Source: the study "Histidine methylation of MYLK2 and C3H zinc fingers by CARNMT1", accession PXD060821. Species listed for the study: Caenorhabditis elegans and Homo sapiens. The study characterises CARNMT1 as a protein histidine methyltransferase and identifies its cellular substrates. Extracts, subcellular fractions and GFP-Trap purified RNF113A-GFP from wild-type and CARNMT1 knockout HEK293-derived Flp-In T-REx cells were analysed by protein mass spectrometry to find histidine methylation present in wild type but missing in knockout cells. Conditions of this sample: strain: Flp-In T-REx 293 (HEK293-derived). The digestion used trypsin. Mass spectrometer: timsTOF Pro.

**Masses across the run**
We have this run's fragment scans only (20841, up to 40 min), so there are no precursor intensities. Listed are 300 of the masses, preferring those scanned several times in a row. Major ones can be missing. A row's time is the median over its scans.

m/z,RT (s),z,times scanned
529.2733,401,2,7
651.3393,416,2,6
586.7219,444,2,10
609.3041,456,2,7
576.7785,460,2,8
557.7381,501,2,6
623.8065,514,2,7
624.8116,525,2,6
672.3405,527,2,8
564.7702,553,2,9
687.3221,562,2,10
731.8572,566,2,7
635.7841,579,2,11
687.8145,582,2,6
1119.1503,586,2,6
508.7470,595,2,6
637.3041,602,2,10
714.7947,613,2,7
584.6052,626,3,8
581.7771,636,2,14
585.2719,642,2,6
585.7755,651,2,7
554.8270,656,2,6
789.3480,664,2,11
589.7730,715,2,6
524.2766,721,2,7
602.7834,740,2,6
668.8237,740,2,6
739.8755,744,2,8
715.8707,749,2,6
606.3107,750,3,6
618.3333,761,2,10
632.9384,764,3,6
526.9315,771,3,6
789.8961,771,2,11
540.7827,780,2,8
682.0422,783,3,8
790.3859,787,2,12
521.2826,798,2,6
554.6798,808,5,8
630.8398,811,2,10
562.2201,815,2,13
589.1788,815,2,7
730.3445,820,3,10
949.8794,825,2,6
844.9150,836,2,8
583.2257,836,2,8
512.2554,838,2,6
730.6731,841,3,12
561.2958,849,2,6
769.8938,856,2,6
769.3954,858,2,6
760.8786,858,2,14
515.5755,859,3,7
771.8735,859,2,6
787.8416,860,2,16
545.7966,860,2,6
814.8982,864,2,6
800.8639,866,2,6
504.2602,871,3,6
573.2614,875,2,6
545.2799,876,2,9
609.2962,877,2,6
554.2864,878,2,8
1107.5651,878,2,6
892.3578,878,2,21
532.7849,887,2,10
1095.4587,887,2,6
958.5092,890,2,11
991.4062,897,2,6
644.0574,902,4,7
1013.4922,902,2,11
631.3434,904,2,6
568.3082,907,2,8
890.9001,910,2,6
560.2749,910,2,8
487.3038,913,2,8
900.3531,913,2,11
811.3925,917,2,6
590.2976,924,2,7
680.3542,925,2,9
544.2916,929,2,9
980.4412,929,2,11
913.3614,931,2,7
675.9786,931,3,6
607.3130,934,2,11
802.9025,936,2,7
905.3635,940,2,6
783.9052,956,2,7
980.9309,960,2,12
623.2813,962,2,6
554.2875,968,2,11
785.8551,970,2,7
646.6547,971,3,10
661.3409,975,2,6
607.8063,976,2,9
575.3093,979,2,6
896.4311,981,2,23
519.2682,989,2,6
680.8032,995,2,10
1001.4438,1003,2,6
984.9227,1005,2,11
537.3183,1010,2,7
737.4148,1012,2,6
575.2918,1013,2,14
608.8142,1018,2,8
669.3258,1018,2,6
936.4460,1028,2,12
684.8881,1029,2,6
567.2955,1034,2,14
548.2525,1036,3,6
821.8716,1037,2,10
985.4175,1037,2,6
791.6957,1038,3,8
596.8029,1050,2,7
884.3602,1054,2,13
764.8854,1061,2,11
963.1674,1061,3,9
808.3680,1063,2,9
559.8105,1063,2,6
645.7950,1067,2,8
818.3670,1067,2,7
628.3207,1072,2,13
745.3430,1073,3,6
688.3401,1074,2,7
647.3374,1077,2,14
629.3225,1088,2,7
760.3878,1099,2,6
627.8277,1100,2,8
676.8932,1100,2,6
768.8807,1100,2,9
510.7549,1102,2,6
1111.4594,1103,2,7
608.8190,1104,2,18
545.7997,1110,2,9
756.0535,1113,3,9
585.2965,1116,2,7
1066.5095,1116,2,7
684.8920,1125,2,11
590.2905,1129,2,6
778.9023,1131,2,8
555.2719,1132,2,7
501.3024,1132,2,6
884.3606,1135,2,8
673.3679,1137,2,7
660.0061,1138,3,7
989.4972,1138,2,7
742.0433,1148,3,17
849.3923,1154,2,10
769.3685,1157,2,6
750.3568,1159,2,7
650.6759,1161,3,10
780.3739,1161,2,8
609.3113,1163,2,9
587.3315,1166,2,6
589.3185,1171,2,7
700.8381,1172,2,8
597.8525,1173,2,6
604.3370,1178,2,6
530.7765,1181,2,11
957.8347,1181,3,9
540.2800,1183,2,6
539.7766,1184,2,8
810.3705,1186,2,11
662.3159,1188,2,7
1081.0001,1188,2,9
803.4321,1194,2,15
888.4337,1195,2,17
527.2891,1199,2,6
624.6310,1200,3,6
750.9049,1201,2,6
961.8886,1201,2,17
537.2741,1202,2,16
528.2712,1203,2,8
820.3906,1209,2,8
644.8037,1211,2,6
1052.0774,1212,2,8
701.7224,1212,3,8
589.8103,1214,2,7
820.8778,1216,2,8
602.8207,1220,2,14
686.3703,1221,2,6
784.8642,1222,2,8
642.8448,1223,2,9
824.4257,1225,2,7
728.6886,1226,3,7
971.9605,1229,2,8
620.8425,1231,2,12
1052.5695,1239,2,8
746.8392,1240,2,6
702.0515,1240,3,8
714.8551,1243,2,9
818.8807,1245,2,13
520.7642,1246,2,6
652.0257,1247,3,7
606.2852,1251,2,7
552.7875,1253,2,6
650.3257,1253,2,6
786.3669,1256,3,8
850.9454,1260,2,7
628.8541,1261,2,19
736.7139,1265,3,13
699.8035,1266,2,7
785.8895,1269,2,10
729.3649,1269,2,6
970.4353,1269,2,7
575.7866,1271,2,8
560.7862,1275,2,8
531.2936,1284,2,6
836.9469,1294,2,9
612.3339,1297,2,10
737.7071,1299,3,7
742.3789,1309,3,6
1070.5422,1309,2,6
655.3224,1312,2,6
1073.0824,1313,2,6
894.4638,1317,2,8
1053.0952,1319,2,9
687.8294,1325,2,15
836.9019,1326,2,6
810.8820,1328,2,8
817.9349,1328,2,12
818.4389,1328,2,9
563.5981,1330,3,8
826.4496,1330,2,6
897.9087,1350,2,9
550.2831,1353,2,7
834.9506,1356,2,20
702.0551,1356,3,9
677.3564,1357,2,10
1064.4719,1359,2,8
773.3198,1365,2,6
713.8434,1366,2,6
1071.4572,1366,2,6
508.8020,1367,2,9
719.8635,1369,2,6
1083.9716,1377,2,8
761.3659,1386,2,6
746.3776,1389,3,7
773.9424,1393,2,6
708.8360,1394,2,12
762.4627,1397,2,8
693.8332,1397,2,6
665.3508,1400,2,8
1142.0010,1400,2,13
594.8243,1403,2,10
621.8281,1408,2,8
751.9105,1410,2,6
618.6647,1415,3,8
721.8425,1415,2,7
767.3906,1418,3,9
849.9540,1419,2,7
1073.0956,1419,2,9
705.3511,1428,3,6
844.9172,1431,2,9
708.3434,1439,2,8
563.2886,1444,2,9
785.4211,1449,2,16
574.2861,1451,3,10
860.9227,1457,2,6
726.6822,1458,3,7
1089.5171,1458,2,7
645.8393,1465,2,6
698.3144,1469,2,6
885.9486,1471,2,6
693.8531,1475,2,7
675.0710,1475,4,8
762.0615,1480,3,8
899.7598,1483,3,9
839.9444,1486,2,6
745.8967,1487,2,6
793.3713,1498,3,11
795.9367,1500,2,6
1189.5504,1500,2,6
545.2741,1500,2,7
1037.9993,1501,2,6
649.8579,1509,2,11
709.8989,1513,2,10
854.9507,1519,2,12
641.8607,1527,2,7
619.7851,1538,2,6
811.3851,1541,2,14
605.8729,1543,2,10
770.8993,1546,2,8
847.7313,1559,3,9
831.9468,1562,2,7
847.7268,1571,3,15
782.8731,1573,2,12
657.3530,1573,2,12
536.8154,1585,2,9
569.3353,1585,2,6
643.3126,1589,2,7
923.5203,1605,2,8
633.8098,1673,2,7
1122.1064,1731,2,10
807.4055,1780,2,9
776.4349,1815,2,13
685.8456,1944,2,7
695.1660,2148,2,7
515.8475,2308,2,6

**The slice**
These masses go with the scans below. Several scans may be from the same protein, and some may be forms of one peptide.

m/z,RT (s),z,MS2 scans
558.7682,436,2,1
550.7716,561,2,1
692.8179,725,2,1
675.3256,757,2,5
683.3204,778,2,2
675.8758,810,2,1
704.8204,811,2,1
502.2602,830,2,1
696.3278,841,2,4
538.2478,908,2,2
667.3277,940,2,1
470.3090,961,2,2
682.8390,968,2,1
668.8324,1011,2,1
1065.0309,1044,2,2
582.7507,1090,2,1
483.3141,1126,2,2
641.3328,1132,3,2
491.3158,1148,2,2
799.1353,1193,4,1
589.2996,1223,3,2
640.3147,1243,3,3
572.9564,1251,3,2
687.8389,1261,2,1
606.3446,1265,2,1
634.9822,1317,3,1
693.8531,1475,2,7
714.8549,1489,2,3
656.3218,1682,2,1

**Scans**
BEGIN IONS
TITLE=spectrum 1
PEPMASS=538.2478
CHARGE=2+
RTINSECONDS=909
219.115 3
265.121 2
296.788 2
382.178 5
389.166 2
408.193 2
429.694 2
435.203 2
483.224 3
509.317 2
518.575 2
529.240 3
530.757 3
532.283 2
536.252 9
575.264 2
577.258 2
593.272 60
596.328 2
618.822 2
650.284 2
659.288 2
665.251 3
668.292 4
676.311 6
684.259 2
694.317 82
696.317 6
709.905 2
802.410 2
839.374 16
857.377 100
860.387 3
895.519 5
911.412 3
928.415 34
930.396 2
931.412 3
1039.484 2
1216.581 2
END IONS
Likeliest peptide: FAYTGTEMR
Reliability: confident
Protein: Lys-63-specific deubiquitinase BRCC36 (BRCC3, P46736, Homo sapiens)
Identified fragments:
* 857.377 = y7
* 694.317 = y6
* 593.272 = y5
* 928.415 = y8
* 839.374 = y7-H2O
* 536.252 = y4
* 676.311 = y6-H2O
* 382.178 = b3
* 529.240 = p-H2O++
* 483.224 = b4
* 219.115 = b2
* 575.264 = y5-H2O
* 265.121 = int(YT)
* 389.166 = int(TGTE)
* 435.203 = y3

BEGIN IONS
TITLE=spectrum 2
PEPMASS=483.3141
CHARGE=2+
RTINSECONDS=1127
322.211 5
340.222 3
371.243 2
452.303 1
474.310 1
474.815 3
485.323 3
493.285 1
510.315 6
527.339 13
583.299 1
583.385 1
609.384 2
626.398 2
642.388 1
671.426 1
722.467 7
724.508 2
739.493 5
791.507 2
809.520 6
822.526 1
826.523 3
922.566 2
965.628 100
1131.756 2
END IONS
Likeliest peptide: (+26.02)-LSIVPVRR
Reliability: probable
Protein: Small ribosomal subunit protein uS5 (RPS2, P15880, Homo sapiens)
Identified fragments:
* 965.628 = p
* 527.339 = y4
* 722.467 = y6-NH3
* 510.315 = y4-NH3
* 739.493 = y6
* 322.211 = b3-H2O
* 826.523 = y7
* 340.222 = b3
* 609.384 = y5-NH3
* 791.507 = b7
* 474.310 = p-H2O++

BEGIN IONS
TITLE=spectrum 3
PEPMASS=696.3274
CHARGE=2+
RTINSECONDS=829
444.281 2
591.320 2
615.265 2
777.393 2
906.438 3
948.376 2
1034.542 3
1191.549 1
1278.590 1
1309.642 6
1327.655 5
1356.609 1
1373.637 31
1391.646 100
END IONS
Likeliest peptide: (+42.01)-AEDKEWM(+15.99)PVTK
Reliability: possible
Protein: Small ribosomal subunit protein uS5 (RPS2, P15880, Homo sapiens), if the peptide is right
Identified fragments:
* 1391.646 = p
* 906.438 = y7
* 1034.542 = y8
* 777.393 = y6
* 948.376 = b7
* 591.320 = y5
* 444.281 = y4
* 615.265 = b5
* 1278.590 = y10

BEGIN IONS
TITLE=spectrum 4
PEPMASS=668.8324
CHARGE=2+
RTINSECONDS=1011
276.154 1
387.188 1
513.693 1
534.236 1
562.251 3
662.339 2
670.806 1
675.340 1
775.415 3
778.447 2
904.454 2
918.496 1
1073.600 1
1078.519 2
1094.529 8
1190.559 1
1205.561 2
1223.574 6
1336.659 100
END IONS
Likeliest peptide: LEW(+3.99)ELKEEEK
Reliability: probable
Protein: Pre-mRNA-splicing factor SYF2 (SYF2, O95926, Homo sapiens)
Identified fragments:
* 1336.659 = p
* 1094.529 = y8
* 1223.574 = y9
* 775.415 = y6
* 562.251 = b4
* 1205.561 = y9-H2O
* 662.339 = y5
* 904.454 = y7
* 534.236 = y4
* 675.340 = b5
* 1190.559 = b9
* 387.188 = y3-H2O
* 276.154 = y2

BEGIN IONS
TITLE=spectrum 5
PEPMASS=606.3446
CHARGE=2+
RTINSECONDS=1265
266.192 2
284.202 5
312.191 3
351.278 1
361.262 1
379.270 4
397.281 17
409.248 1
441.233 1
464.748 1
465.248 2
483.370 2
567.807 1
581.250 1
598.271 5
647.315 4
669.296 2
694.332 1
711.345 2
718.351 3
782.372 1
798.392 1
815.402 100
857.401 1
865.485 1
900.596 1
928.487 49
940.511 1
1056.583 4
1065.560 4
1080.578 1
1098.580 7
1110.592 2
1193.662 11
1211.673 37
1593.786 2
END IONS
Likeliest peptide: (+42.01)-LKLPANWEAK
Reliability: likely
Protein: Pre-mRNA-splicing factor SYF2 (SYF2, O95926, Homo sapiens), if the peptide is right
Identified fragments:
* 815.402 = y7
* 928.487 = y8
* 1211.673 = p
* 397.281 = b3
* 1056.583 = y9
* 379.270 = b3-H2O
* 647.315 = y5
* 718.351 = y6
* 669.296 = int(PANWEA)
* 464.748 = y8++
* 865.485 = b7

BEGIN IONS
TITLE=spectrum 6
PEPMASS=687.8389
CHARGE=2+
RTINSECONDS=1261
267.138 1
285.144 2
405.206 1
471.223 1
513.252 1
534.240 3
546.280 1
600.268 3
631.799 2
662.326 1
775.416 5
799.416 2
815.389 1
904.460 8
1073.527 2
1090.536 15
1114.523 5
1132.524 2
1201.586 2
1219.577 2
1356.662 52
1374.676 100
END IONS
Relative to scan 4, this peptide measures about 38.01 Da heavier. Recurring here: that scan's y4, y5, y6 and y7. Shifted by that mass: scan 4's b4 to 600.268.
Likeliest peptide: (+42.01)-LEWELKEEEK
Reliability: probable
Protein: Pre-mRNA-splicing factor SYF2 (SYF2, O95926, Homo sapiens)
Identified fragments:
* 1374.676 = p
* 1090.536 = y8
* 904.460 = y7
* 775.416 = y6
* 600.268 = b4
* 534.240 = y4
* 285.144 = b2
* 1219.577 = y9
* 1201.586 = y9-H2O
* 1073.527 = y8-NH3
* 662.326 = y5
* 471.223 = b3
* 267.138 = b2-H2O

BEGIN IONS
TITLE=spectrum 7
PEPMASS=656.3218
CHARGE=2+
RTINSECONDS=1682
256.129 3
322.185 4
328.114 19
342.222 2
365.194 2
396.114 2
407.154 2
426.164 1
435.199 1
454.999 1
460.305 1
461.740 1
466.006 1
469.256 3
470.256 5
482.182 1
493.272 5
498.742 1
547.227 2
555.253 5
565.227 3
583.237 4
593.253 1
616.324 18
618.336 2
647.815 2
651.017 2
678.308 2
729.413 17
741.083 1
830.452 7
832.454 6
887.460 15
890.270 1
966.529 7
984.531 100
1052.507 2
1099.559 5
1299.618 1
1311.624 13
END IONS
Likeliest peptide: (+26.02)-EGDPGTIFFFR
Reliability: probable
Protein: Required for meiotic nuclear division protein 1 homolog (RMND1, Q9NWS8, Homo sapiens)
Identified fragments:
* 984.531 = y8
* 328.114 = b3
* 616.324 = y4
* 729.413 = y5
* 966.529 = y8-H2O
* 830.452 = y6
* 1099.559 = y9
* 322.185 = y2
* 583.237 = b6
* 565.227 = b6-H2O
* 469.256 = y3
* 256.129 = int(PGT)
* 647.815 = p-NH3++
* 678.308 = b7-H2O
* 407.154 = b4-H2O
* 482.182 = b5

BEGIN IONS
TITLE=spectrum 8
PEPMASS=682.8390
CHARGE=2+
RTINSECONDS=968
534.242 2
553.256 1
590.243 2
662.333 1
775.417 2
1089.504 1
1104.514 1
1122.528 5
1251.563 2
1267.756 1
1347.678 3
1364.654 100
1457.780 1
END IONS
Likeliest peptide: LEW(+31.99)ELKEEEK
Reliability: possible
Protein: Pre-mRNA-splicing factor SYF2 (SYF2, O95926, Homo sapiens), if the peptide is right
Identified fragments:
* 1364.654 = p
* 1122.528 = y8
* 1251.563 = y9
* 775.417 = y6
* 590.243 = b4
* 534.242 = y4
* 1104.514 = y8-H2O
* 662.333 = y5
* 553.256 = y8-NH3++
* 1089.504 = b8

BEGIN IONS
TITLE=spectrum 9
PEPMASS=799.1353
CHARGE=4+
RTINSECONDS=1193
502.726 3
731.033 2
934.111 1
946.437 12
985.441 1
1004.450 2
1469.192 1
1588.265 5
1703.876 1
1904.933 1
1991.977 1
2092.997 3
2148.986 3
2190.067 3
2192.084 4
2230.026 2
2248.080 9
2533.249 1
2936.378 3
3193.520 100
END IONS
Likeliest peptide: EKHGEEFFPTSNSLLHGTHVPSTEEIDR
Reliability: probable
Protein: Pre-mRNA-splicing factor SYF2 (SYF2, O95926, Homo sapiens)
Identified fragments:
* 3193.520 = p
* 946.437 = y8
* 2248.080 = b20
* 2936.378 = y26
* 502.726 = b8++
* 2190.067 = y20
* 2148.986 = b19
* 2092.997 = y19
* 2230.026 = b20-H2O
* 1004.450 = b8
* 1991.977 = y18
* 2533.249 = b23
* 1904.933 = y17
* 1703.876 = y15

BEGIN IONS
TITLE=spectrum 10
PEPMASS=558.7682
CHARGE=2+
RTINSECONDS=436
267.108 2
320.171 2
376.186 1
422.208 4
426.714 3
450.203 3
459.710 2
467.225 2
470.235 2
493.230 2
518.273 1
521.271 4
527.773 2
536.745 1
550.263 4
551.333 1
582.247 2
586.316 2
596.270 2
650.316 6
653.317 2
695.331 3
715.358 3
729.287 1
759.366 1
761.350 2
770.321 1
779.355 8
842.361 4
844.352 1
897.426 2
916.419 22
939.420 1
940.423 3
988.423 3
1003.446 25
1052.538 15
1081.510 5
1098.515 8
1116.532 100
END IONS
Likeliest peptide: LSHEEVM(+15.99)QK
Reliability: confident
Protein: Required for meiotic nuclear division protein 1 homolog (RMND1, Q9NWS8, Homo sapiens)
Identified fragments:
* 1116.532 = p
* 1003.446 = y8
* 916.419 = y7
* 779.355 = y6
* 650.316 = y5
* 521.271 = y4
* 422.208 = y3
* 550.263 = p-NH3++
* 842.361 = b7
* 695.331 = b6
* 450.203 = y7-NH3++
* 715.358 = y6-CH4SO
* 320.171 = b3-H2O
* 586.316 = y5-CH4SO
* 596.270 = b5
* 493.230 = y8-H2O++
* 761.350 = y6-H2O
* 467.225 = b4

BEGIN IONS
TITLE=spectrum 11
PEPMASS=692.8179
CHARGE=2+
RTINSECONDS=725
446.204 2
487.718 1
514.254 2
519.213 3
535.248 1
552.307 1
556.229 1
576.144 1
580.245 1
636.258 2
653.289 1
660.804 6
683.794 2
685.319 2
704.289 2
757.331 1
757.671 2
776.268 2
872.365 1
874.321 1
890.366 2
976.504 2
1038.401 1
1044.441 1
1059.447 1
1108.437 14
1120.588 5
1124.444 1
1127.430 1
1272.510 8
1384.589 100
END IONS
Likeliest peptide: unknown

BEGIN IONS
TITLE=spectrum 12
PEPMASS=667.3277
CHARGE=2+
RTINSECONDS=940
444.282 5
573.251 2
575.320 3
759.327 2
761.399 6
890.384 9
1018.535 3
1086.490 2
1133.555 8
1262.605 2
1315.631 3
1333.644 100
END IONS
Likeliest peptide: AEDKEWMPVTK
Reliability: confident
Protein: Small ribosomal subunit protein uS5 (RPS2, P15880, Homo sapiens)
Identified fragments:
* 1333.644 = p
* 1133.555 = y9
* 761.399 = y6
* 444.282 = y4
* 575.320 = y5
* 1018.535 = y8
* 1086.490 = b9
* 759.327 = b6
* 573.251 = b5
* 1262.605 = y10

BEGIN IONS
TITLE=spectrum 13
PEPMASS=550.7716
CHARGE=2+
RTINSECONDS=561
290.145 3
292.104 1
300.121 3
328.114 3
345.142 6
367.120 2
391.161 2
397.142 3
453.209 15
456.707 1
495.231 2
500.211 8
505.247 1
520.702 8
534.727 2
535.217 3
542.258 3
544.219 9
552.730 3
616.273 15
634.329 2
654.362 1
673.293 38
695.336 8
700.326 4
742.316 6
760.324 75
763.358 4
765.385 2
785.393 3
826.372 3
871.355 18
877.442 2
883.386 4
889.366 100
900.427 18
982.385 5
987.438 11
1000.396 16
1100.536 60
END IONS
Against scan 10, the neutral mass is about 15.99 Da lighter. Shared peaks include that scan's b6. Shifted by that mass: scan 10's b7 to 826.372, y5 to 634.329, y6 to 763.358, y7 to 900.427, y8 to 987.438.
Likeliest peptide: LSHEEVMQK
Reliability: probable
Protein: Required for meiotic nuclear division protein 1 homolog (RMND1, Q9NWS8, Homo sapiens)
Identified fragments:
* 1100.536 = p
* 900.427 = y7
* 987.438 = y8
* 695.336 = b6
* 763.358 = y6
* 883.386 = y7-NH3
* 826.372 = b7
* 542.258 = p-NH3++
* 634.329 = y5

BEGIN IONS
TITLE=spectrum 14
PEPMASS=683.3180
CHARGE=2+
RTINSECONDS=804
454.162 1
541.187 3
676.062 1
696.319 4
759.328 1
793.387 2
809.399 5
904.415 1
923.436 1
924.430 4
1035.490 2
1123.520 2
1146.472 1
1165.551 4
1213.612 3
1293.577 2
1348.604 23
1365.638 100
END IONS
Likeliest peptide: AEDKEWM(+31.99)PVTK
Reliability: unlikely
Protein: Small ribosomal subunit protein uS5 (RPS2, P15880, Homo sapiens), if the peptide is right
Identified fragments:
* 1365.638 = p
* 1165.551 = y9
* 793.387 = y6
* 759.328 = b6
* 904.415 = y7-H2O

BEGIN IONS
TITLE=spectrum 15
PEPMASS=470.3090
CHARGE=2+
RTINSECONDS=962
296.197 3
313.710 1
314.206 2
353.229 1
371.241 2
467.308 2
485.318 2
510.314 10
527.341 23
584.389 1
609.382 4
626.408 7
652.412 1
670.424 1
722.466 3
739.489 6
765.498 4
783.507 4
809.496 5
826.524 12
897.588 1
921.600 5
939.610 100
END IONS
Compared with scan 2, this peptide measures about 26.01 Da lighter. Shared peaks include scan 2's y4, y6 and y7. Shifted by that mass: that scan's b3 to 314.206, b7 to 765.498.
Likeliest peptide: LSIVPVRR
Reliability: confident
Protein: Small ribosomal subunit protein uS5 (RPS2, P15880, Homo sapiens)
Identified fragments:
* 939.610 = p
* 527.341 = y4
* 826.524 = y7
* 510.314 = y4-NH3
* 626.408 = y5
* 739.489 = y6
* 809.496 = y7-NH3
* 609.382 = y5-NH3
* 765.498 = b7
* 296.197 = b3-H2O
* 722.466 = y6-NH3
* 314.206 = b3
* 353.229 = int(PVR)
* 313.710 = y5++

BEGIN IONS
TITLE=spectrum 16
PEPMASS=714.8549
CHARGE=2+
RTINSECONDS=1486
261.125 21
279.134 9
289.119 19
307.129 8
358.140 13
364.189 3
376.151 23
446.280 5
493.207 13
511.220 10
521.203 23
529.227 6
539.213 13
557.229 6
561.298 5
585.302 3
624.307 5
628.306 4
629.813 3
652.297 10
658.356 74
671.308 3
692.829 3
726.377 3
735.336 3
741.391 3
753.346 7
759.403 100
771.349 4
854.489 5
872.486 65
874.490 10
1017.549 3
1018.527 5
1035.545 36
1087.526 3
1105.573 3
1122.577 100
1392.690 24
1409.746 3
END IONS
Likeliest peptide: (+42.01)-TYSYLTPDLWK
Reliability: probable
Protein: Small ribosomal subunit protein uS5 (RPS2, P15880, Homo sapiens) (or a close relative)
Identified fragments:
* 1122.577 = y9
* 759.403 = y6
* 658.356 = y5
* 872.486 = y7
* 1035.545 = y8
* 376.151 = b3-H2O
* 289.119 = b2-H2O
* 539.213 = b4-H2O
* 652.297 = b5-H2O
* 279.134 = a2
* 307.129 = b2
* 753.346 = b6-H2O
* 529.227 = a4
* 557.229 = b4
* 854.489 = y7-H2O
* 1018.527 = y8-NH3
* 446.280 = y3
* 561.298 = y4
* 771.349 = b6
* 1105.573 = y9-NH3
* 364.189 = int(SYL)
* 1017.549 = y8-H2O
* 741.391 = y6-H2O

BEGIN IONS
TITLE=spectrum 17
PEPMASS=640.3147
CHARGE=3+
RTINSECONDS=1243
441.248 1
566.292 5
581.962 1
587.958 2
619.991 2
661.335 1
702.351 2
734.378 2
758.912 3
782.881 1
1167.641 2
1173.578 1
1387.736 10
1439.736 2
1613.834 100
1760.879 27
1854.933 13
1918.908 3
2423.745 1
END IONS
Likeliest peptide: SAM(+15.99)PEGYVQERTIFFK
Reliability: probable
Protein: Green fluorescent protein (GFP, P42212, Aequorea victoria)
Identified fragments:
* 1613.834 = y13
* 1760.879 = y14
* 1387.736 = y11
* 1167.641 = y9
* 441.248 = y3

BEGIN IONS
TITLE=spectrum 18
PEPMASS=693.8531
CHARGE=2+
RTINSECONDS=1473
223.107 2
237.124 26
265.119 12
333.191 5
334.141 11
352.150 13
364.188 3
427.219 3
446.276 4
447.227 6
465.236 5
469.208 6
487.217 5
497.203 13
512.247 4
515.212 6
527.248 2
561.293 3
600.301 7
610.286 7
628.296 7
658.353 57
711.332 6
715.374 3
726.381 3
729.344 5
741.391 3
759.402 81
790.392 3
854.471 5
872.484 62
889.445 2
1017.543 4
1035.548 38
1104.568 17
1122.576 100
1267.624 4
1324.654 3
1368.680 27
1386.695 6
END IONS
Compared with scan 16, the neutral mass is about 42.00 Da lighter. The peaks in common include scan 16's y3, y5, y6, y7, y8 and y9. Moved by the same mass: that scan's b2 to 265.119, b6 to 729.344.
Likeliest peptide: TYSYLTPDLWK
Reliability: confident
Protein: Small ribosomal subunit protein uS5 (RPS2, P15880, Homo sapiens) (or a close relative)
Identified fragments:
* 1122.576 = y9
* 759.402 = y6
* 872.484 = y7
* 658.353 = y5
* 1035.548 = y8
* 237.124 = a2
* 1104.568 = y9-H2O
* 497.203 = b4-H2O
* 352.150 = b3
* 265.119 = b2
* 334.141 = b3-H2O
* 610.286 = b5-H2O
* 600.301 = a5
* 628.296 = b5
* 711.332 = b6-H2O
* 1386.695 = p
* 515.212 = b4
* 487.217 = a4
* 729.344 = b6
* 333.191 = y2
* 465.236 = int(SYLT)
* 854.471 = y7-H2O
* 1267.624 = y10-H2O
* 512.247 = int(PDLW)
* 446.276 = y3
* 1017.543 = y8-H2O
* 741.391 = y6-H2O
* 364.188 = int(SYL)
* 427.219 = int(LTPD)
* 527.248 = int(YSYL)

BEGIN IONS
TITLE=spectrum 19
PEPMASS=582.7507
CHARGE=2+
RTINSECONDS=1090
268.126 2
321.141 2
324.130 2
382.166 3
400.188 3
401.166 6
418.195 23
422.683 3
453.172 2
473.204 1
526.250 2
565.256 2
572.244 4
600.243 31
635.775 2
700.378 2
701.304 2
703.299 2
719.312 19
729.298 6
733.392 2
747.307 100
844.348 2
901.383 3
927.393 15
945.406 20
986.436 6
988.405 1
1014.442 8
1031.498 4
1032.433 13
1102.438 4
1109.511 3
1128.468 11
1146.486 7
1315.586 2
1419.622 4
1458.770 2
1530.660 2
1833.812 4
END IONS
Likeliest peptide: HGEEFFPTSN
Reliability: confident
Protein: Pre-mRNA-splicing factor SYF2 (SYF2, O95926, Homo sapiens)
Identified fragments:
* 747.307 = b6
* 600.243 = b5
* 418.195 = y4
* 945.406 = b8
* 719.312 = a6
* 927.393 = b8-H2O
* 1032.433 = b9
* 1014.442 = b9-H2O
* 401.166 = y4-NH3
* 729.298 = b6-H2O
* 572.244 = a5
* 422.683 = b7++
* 400.188 = y4-H2O
* 844.348 = b7
* 453.172 = b4
* 565.256 = y5
* 324.130 = b3
* 321.141 = y3
* 473.204 = b8++

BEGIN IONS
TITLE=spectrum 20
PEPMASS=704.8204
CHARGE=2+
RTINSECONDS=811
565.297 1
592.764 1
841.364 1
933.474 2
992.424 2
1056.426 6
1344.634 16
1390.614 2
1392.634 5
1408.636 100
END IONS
Likeliest peptide: (-17.03)-QIKPDM(+15.99)ETYER
Reliability: probable
Protein: Pre-mRNA-splicing factor SYF2 (SYF2, O95926, Homo sapiens)
Identified fragments:
* 1408.636 = p
* 1056.426 = y8
* 841.364 = b7
* 592.764 = y9++
* 565.297 = b5

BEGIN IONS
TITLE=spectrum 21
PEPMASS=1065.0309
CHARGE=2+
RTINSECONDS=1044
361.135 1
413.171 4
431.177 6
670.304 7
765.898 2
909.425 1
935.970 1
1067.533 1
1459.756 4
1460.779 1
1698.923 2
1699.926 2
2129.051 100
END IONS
Likeliest peptide: none found

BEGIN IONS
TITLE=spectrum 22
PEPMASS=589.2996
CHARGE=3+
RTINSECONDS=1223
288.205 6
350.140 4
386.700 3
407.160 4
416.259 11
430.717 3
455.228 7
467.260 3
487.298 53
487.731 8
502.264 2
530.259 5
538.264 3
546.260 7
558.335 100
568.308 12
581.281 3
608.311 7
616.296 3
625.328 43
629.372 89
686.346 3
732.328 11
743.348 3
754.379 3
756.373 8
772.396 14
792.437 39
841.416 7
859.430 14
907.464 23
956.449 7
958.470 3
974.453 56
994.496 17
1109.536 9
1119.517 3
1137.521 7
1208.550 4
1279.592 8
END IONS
Likeliest peptide: KNPDLGFSDYAAAQLR
Reliability: confident
Protein: Pre-mRNA-splicing factor SYF2 (SYF2, O95926, Homo sapiens)
Identified fragments:
* 558.335 = y5
* 629.372 = y6
* 974.453 = b9
* 487.298 = y4
* 625.328 = b6
* 792.437 = y7
* 907.464 = y8
* 994.496 = y9
* 772.396 = b7
* 859.430 = b8
* 568.308 = b5
* 416.259 = y3
* 1279.592 = b12
* 487.731 = b9++
* 455.228 = b4
* 608.311 = b6-NH3
* 841.416 = b8-H2O
* 1137.521 = b10
* 956.449 = b9-H2O
* 288.205 = y2
* 530.259 = int(PDLGF)
* 1208.550 = b11
* 754.379 = b7-H2O
* 1119.517 = b10-H2O
* 386.700 = b7++

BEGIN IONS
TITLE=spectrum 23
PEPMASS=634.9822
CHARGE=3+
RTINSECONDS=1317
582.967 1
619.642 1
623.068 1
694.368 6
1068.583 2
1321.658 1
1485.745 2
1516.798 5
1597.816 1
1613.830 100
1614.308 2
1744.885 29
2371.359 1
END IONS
Likeliest peptide: SAMPEGYVQERTIFFK
Reliability: probable
Protein: Green fluorescent protein (GFP, P42212, Aequorea victoria)
Identified fragments:
* 1613.830 = y13
* 1744.885 = y14
* 694.368 = y11++
* 1516.798 = y12
* 1068.583 = y8

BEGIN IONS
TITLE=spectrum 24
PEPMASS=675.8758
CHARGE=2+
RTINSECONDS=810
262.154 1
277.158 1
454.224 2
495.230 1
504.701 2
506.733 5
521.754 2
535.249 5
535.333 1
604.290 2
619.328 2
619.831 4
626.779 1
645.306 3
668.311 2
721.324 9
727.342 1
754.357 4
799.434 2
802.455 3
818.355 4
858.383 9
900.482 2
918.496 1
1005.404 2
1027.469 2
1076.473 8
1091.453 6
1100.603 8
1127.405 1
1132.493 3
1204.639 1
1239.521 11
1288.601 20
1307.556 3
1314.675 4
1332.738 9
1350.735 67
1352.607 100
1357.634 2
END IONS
Likeliest peptide: IHSLTHLDSVTK
Reliability: probable
Protein: Lys-63-specific deubiquitinase BRCC36 (BRCC3, P46736, Homo sapiens)
Identified fragments:
* 1350.735 = p
* 1100.603 = y10
* 802.455 = b7
* 619.328 = y11++
* 900.482 = y8
* 799.434 = y7
* 1204.639 = b11

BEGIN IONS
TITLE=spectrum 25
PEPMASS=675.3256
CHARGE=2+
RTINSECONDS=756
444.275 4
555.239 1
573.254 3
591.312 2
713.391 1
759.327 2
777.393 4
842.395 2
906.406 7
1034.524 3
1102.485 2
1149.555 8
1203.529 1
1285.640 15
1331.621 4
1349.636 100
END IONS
Compared with scan 12, the neutral mass is about 16.00 Da heavier. The peaks in common include scan 12's b5, b6 and y4. Shifted by that mass: that scan's b9 to 1102.485, y5 to 591.312, y6 to 777.393, y8 to 1034.524, y9 to 1149.555.
Likeliest peptide: AEDKEWM(+15.99)PVTK
Reliability: confident
Protein: Small ribosomal subunit protein uS5 (RPS2, P15880, Homo sapiens)
Identified fragments:
* 1349.636 = p
* 1149.555 = y9
* 777.393 = y6
* 444.275 = y4
* 1034.524 = y8
* 573.254 = b5
* 591.312 = y5
* 1102.485 = b9
* 759.327 = b6
* 713.391 = y6-CH4SO
* 555.239 = b5-H2O
* 1203.529 = b10

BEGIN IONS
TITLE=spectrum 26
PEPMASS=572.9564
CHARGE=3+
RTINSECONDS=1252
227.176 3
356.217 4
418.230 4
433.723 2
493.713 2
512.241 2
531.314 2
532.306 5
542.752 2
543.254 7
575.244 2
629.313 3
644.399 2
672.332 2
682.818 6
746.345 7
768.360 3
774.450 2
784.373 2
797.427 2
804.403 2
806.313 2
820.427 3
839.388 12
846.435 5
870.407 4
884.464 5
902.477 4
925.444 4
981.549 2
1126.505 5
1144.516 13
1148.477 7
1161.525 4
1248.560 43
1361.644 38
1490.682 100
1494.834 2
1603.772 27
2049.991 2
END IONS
Likeliest peptide: LLEISAEDAERWER
Reliability: probable
Protein: Pre-mRNA-splicing factor SYF2 (SYF2, O95926, Homo sapiens)
Identified fragments:
* 1490.682 = y12
* 1248.560 = y10
* 1361.644 = y11
* 1603.772 = y13
* 1144.516 = y9-NH3
* 846.435 = y6
* 356.217 = b3
* 1161.525 = y9
* 227.176 = b2
* 629.313 = y4-NH3
* 672.332 = y11-H2O++

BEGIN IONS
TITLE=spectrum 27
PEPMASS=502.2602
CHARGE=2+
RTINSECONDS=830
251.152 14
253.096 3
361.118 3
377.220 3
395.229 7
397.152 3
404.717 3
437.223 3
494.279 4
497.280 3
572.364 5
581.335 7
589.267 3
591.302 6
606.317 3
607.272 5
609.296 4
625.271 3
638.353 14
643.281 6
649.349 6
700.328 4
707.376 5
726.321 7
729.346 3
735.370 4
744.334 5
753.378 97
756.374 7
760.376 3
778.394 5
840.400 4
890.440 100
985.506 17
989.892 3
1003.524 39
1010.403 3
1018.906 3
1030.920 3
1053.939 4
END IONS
Likeliest peptide: IHN(+0.98)GSVFTK
Reliability: confident
Protein: Lys-63-specific deubiquitinase BRCC36 (BRCC3, P46736, Homo sapiens)
Identified fragments:
* 890.440 = y8
* 753.378 = y7
* 1003.524 = p
* 251.152 = b2
* 638.353 = y6
* 395.229 = y3
* 756.374 = b7
* 581.335 = y5
* 840.400 = b8-NH3
* 735.370 = y7-H2O
* 609.296 = b6
* 253.096 = int(HN(+0.98))
* 377.220 = y3-H2O

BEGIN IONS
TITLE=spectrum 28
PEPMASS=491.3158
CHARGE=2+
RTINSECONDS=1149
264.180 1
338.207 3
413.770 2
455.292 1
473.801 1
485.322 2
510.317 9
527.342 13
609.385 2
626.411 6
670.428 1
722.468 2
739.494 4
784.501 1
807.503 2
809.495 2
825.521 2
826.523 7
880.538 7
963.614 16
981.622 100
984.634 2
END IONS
Relative to scan 15, this peptide measures about 42.01 Da heavier. Shared peaks include scan 15's y4, y5, y6 and y7. Shifted by that mass: that scan's b7 to 807.503.
Likeliest peptide: (+42.01)-LSIVPVRR
Reliability: probable
Protein: Small ribosomal subunit protein uS5 (RPS2, P15880, Homo sapiens)
Identified fragments:
* 981.622 = p
* 527.342 = y4
* 510.317 = y4-NH3
* 826.523 = y7
* 626.411 = y5
* 739.494 = y6
* 338.207 = b3-H2O
* 807.503 = b7
* 722.468 = y6-NH3
* 609.385 = y5-NH3
* 413.770 = y7++
* 809.495 = y7-NH3
* 455.292 = b4

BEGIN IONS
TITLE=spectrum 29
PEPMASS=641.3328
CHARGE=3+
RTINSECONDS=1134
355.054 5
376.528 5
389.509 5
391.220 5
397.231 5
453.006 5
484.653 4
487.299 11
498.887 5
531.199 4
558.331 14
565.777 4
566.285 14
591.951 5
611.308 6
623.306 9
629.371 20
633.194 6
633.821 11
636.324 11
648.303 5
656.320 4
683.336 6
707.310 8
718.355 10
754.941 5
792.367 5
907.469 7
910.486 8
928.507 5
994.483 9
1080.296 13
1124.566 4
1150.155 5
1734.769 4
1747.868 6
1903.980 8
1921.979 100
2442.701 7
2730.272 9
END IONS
Against scan 22, the neutral mass is about 156.10 Da heavier. The peaks in common include scan 22's y4, y5, y6, y8 and y9. Moved by the same mass, divided by the ion's charge: that scan's b7 to 928.507 (b8 here), b9++ to 565.777 (b10++ here).
Likeliest peptide: RKNPDLGFSDYAAAQLR
Reliability: confident
Protein: Pre-mRNA-splicing factor SYF2 (SYF2, O95926, Homo sapiens)
Identified fragments:
* 1921.979 = p
* 629.371 = y6
* 558.331 = y5
* 487.299 = y4
* 718.355 = b13++
* 994.483 = y9
* 910.486 = b8-H2O
* 907.469 = y8
* 1747.868 = b16
* 928.507 = b8
* 391.220 = b7++
* 565.777 = b10++

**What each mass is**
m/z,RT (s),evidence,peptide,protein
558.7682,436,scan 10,LSHEEVM(+15.99)QK,RMND1
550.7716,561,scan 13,LSHEEVMQK,RMND1
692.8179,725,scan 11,no label,-
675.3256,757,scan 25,AEDKEWM(+15.99)PVTK,RPS2
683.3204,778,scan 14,AEDKEWM(+31.99)PVTK (only a guess),"RPS2, if the peptide is right"
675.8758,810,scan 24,IHSLTHLDSVTK,BRCC3
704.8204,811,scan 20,(-17.03)-QIKPDM(+15.99)ETYER,SYF2
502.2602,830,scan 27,IHN(+0.98)GSVFTK,BRCC3
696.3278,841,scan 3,(+42.01)-AEDKEWM(+15.99)PVTK (only a guess),"RPS2, if the peptide is right"
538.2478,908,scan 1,FAYTGTEMR,BRCC3
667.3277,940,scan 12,AEDKEWMPVTK,RPS2
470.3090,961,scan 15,LSIVPVRR,RPS2
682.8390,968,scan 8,LEW(+31.99)ELKEEEK (only a guess),"SYF2, if the peptide is right"
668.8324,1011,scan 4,LEW(+3.99)ELKEEEK,SYF2
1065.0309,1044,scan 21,no label,-
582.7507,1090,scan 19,HGEEFFPTSN,SYF2
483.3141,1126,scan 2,(+26.02)-LSIVPVRR,RPS2
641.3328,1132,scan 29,RKNPDLGFSDYAAAQLR,SYF2
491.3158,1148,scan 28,(+42.01)-LSIVPVRR,RPS2
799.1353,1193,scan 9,EKHGEEFFPTSNSLLHGTHVPSTEEIDR,SYF2
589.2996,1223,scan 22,KNPDLGFSDYAAAQLR,SYF2
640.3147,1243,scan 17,SAM(+15.99)PEGYVQERTIFFK,GFP
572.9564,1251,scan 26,LLEISAEDAERWER,SYF2
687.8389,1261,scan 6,(+42.01)-LEWELKEEEK,SYF2
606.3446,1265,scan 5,(+42.01)-LKLPANWEAK (uncertain),"SYF2, if the peptide is right"
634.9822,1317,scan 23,SAMPEGYVQERTIFFK,GFP
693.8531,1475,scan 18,TYSYLTPDLWK,RPS2 (or a close relative)
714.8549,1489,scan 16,(+42.01)-TYSYLTPDLWK,RPS2 (or a close relative)
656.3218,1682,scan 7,(+26.02)-EGDPGTIFFFR,RMND1

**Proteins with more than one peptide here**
- Scans 1, 24 and 27: 3 peptides of Lys-63-specific deubiquitinase BRCC36 (BRCC3, P46736, Homo sapiens). These scans cover residues 52-60 and 250-270 of its 316 residues.
- Scans 2, 12, 15, 16, 18, 25 and 28: 3 peptides of Small ribosomal subunit protein uS5 (RPS2, P15880, Homo sapiens). These scans cover residues 55-65, 160-167 and 247-257 of its 293 residues. 1 of the peptides could also come from a close relative. Scans 3 and 14 may belong here too.
- Scans 4, 6, 9, 19, 20, 22, 26 and 29: 7 peptides of Pre-mRNA-splicing factor SYF2 (SYF2, O95926, Homo sapiens). These scans cover residues 75-84, 100-113, 117-133, 141-151 and 154-181 of its 243 residues. Scans 5 and 8 may belong here too.
- Scans 7, 10 and 13: 2 peptides of Required for meiotic nuclear division protein 1 homolog (RMND1, Q9NWS8, Homo sapiens). These scans cover residues 220-230 and 344-352 of its 449 residues.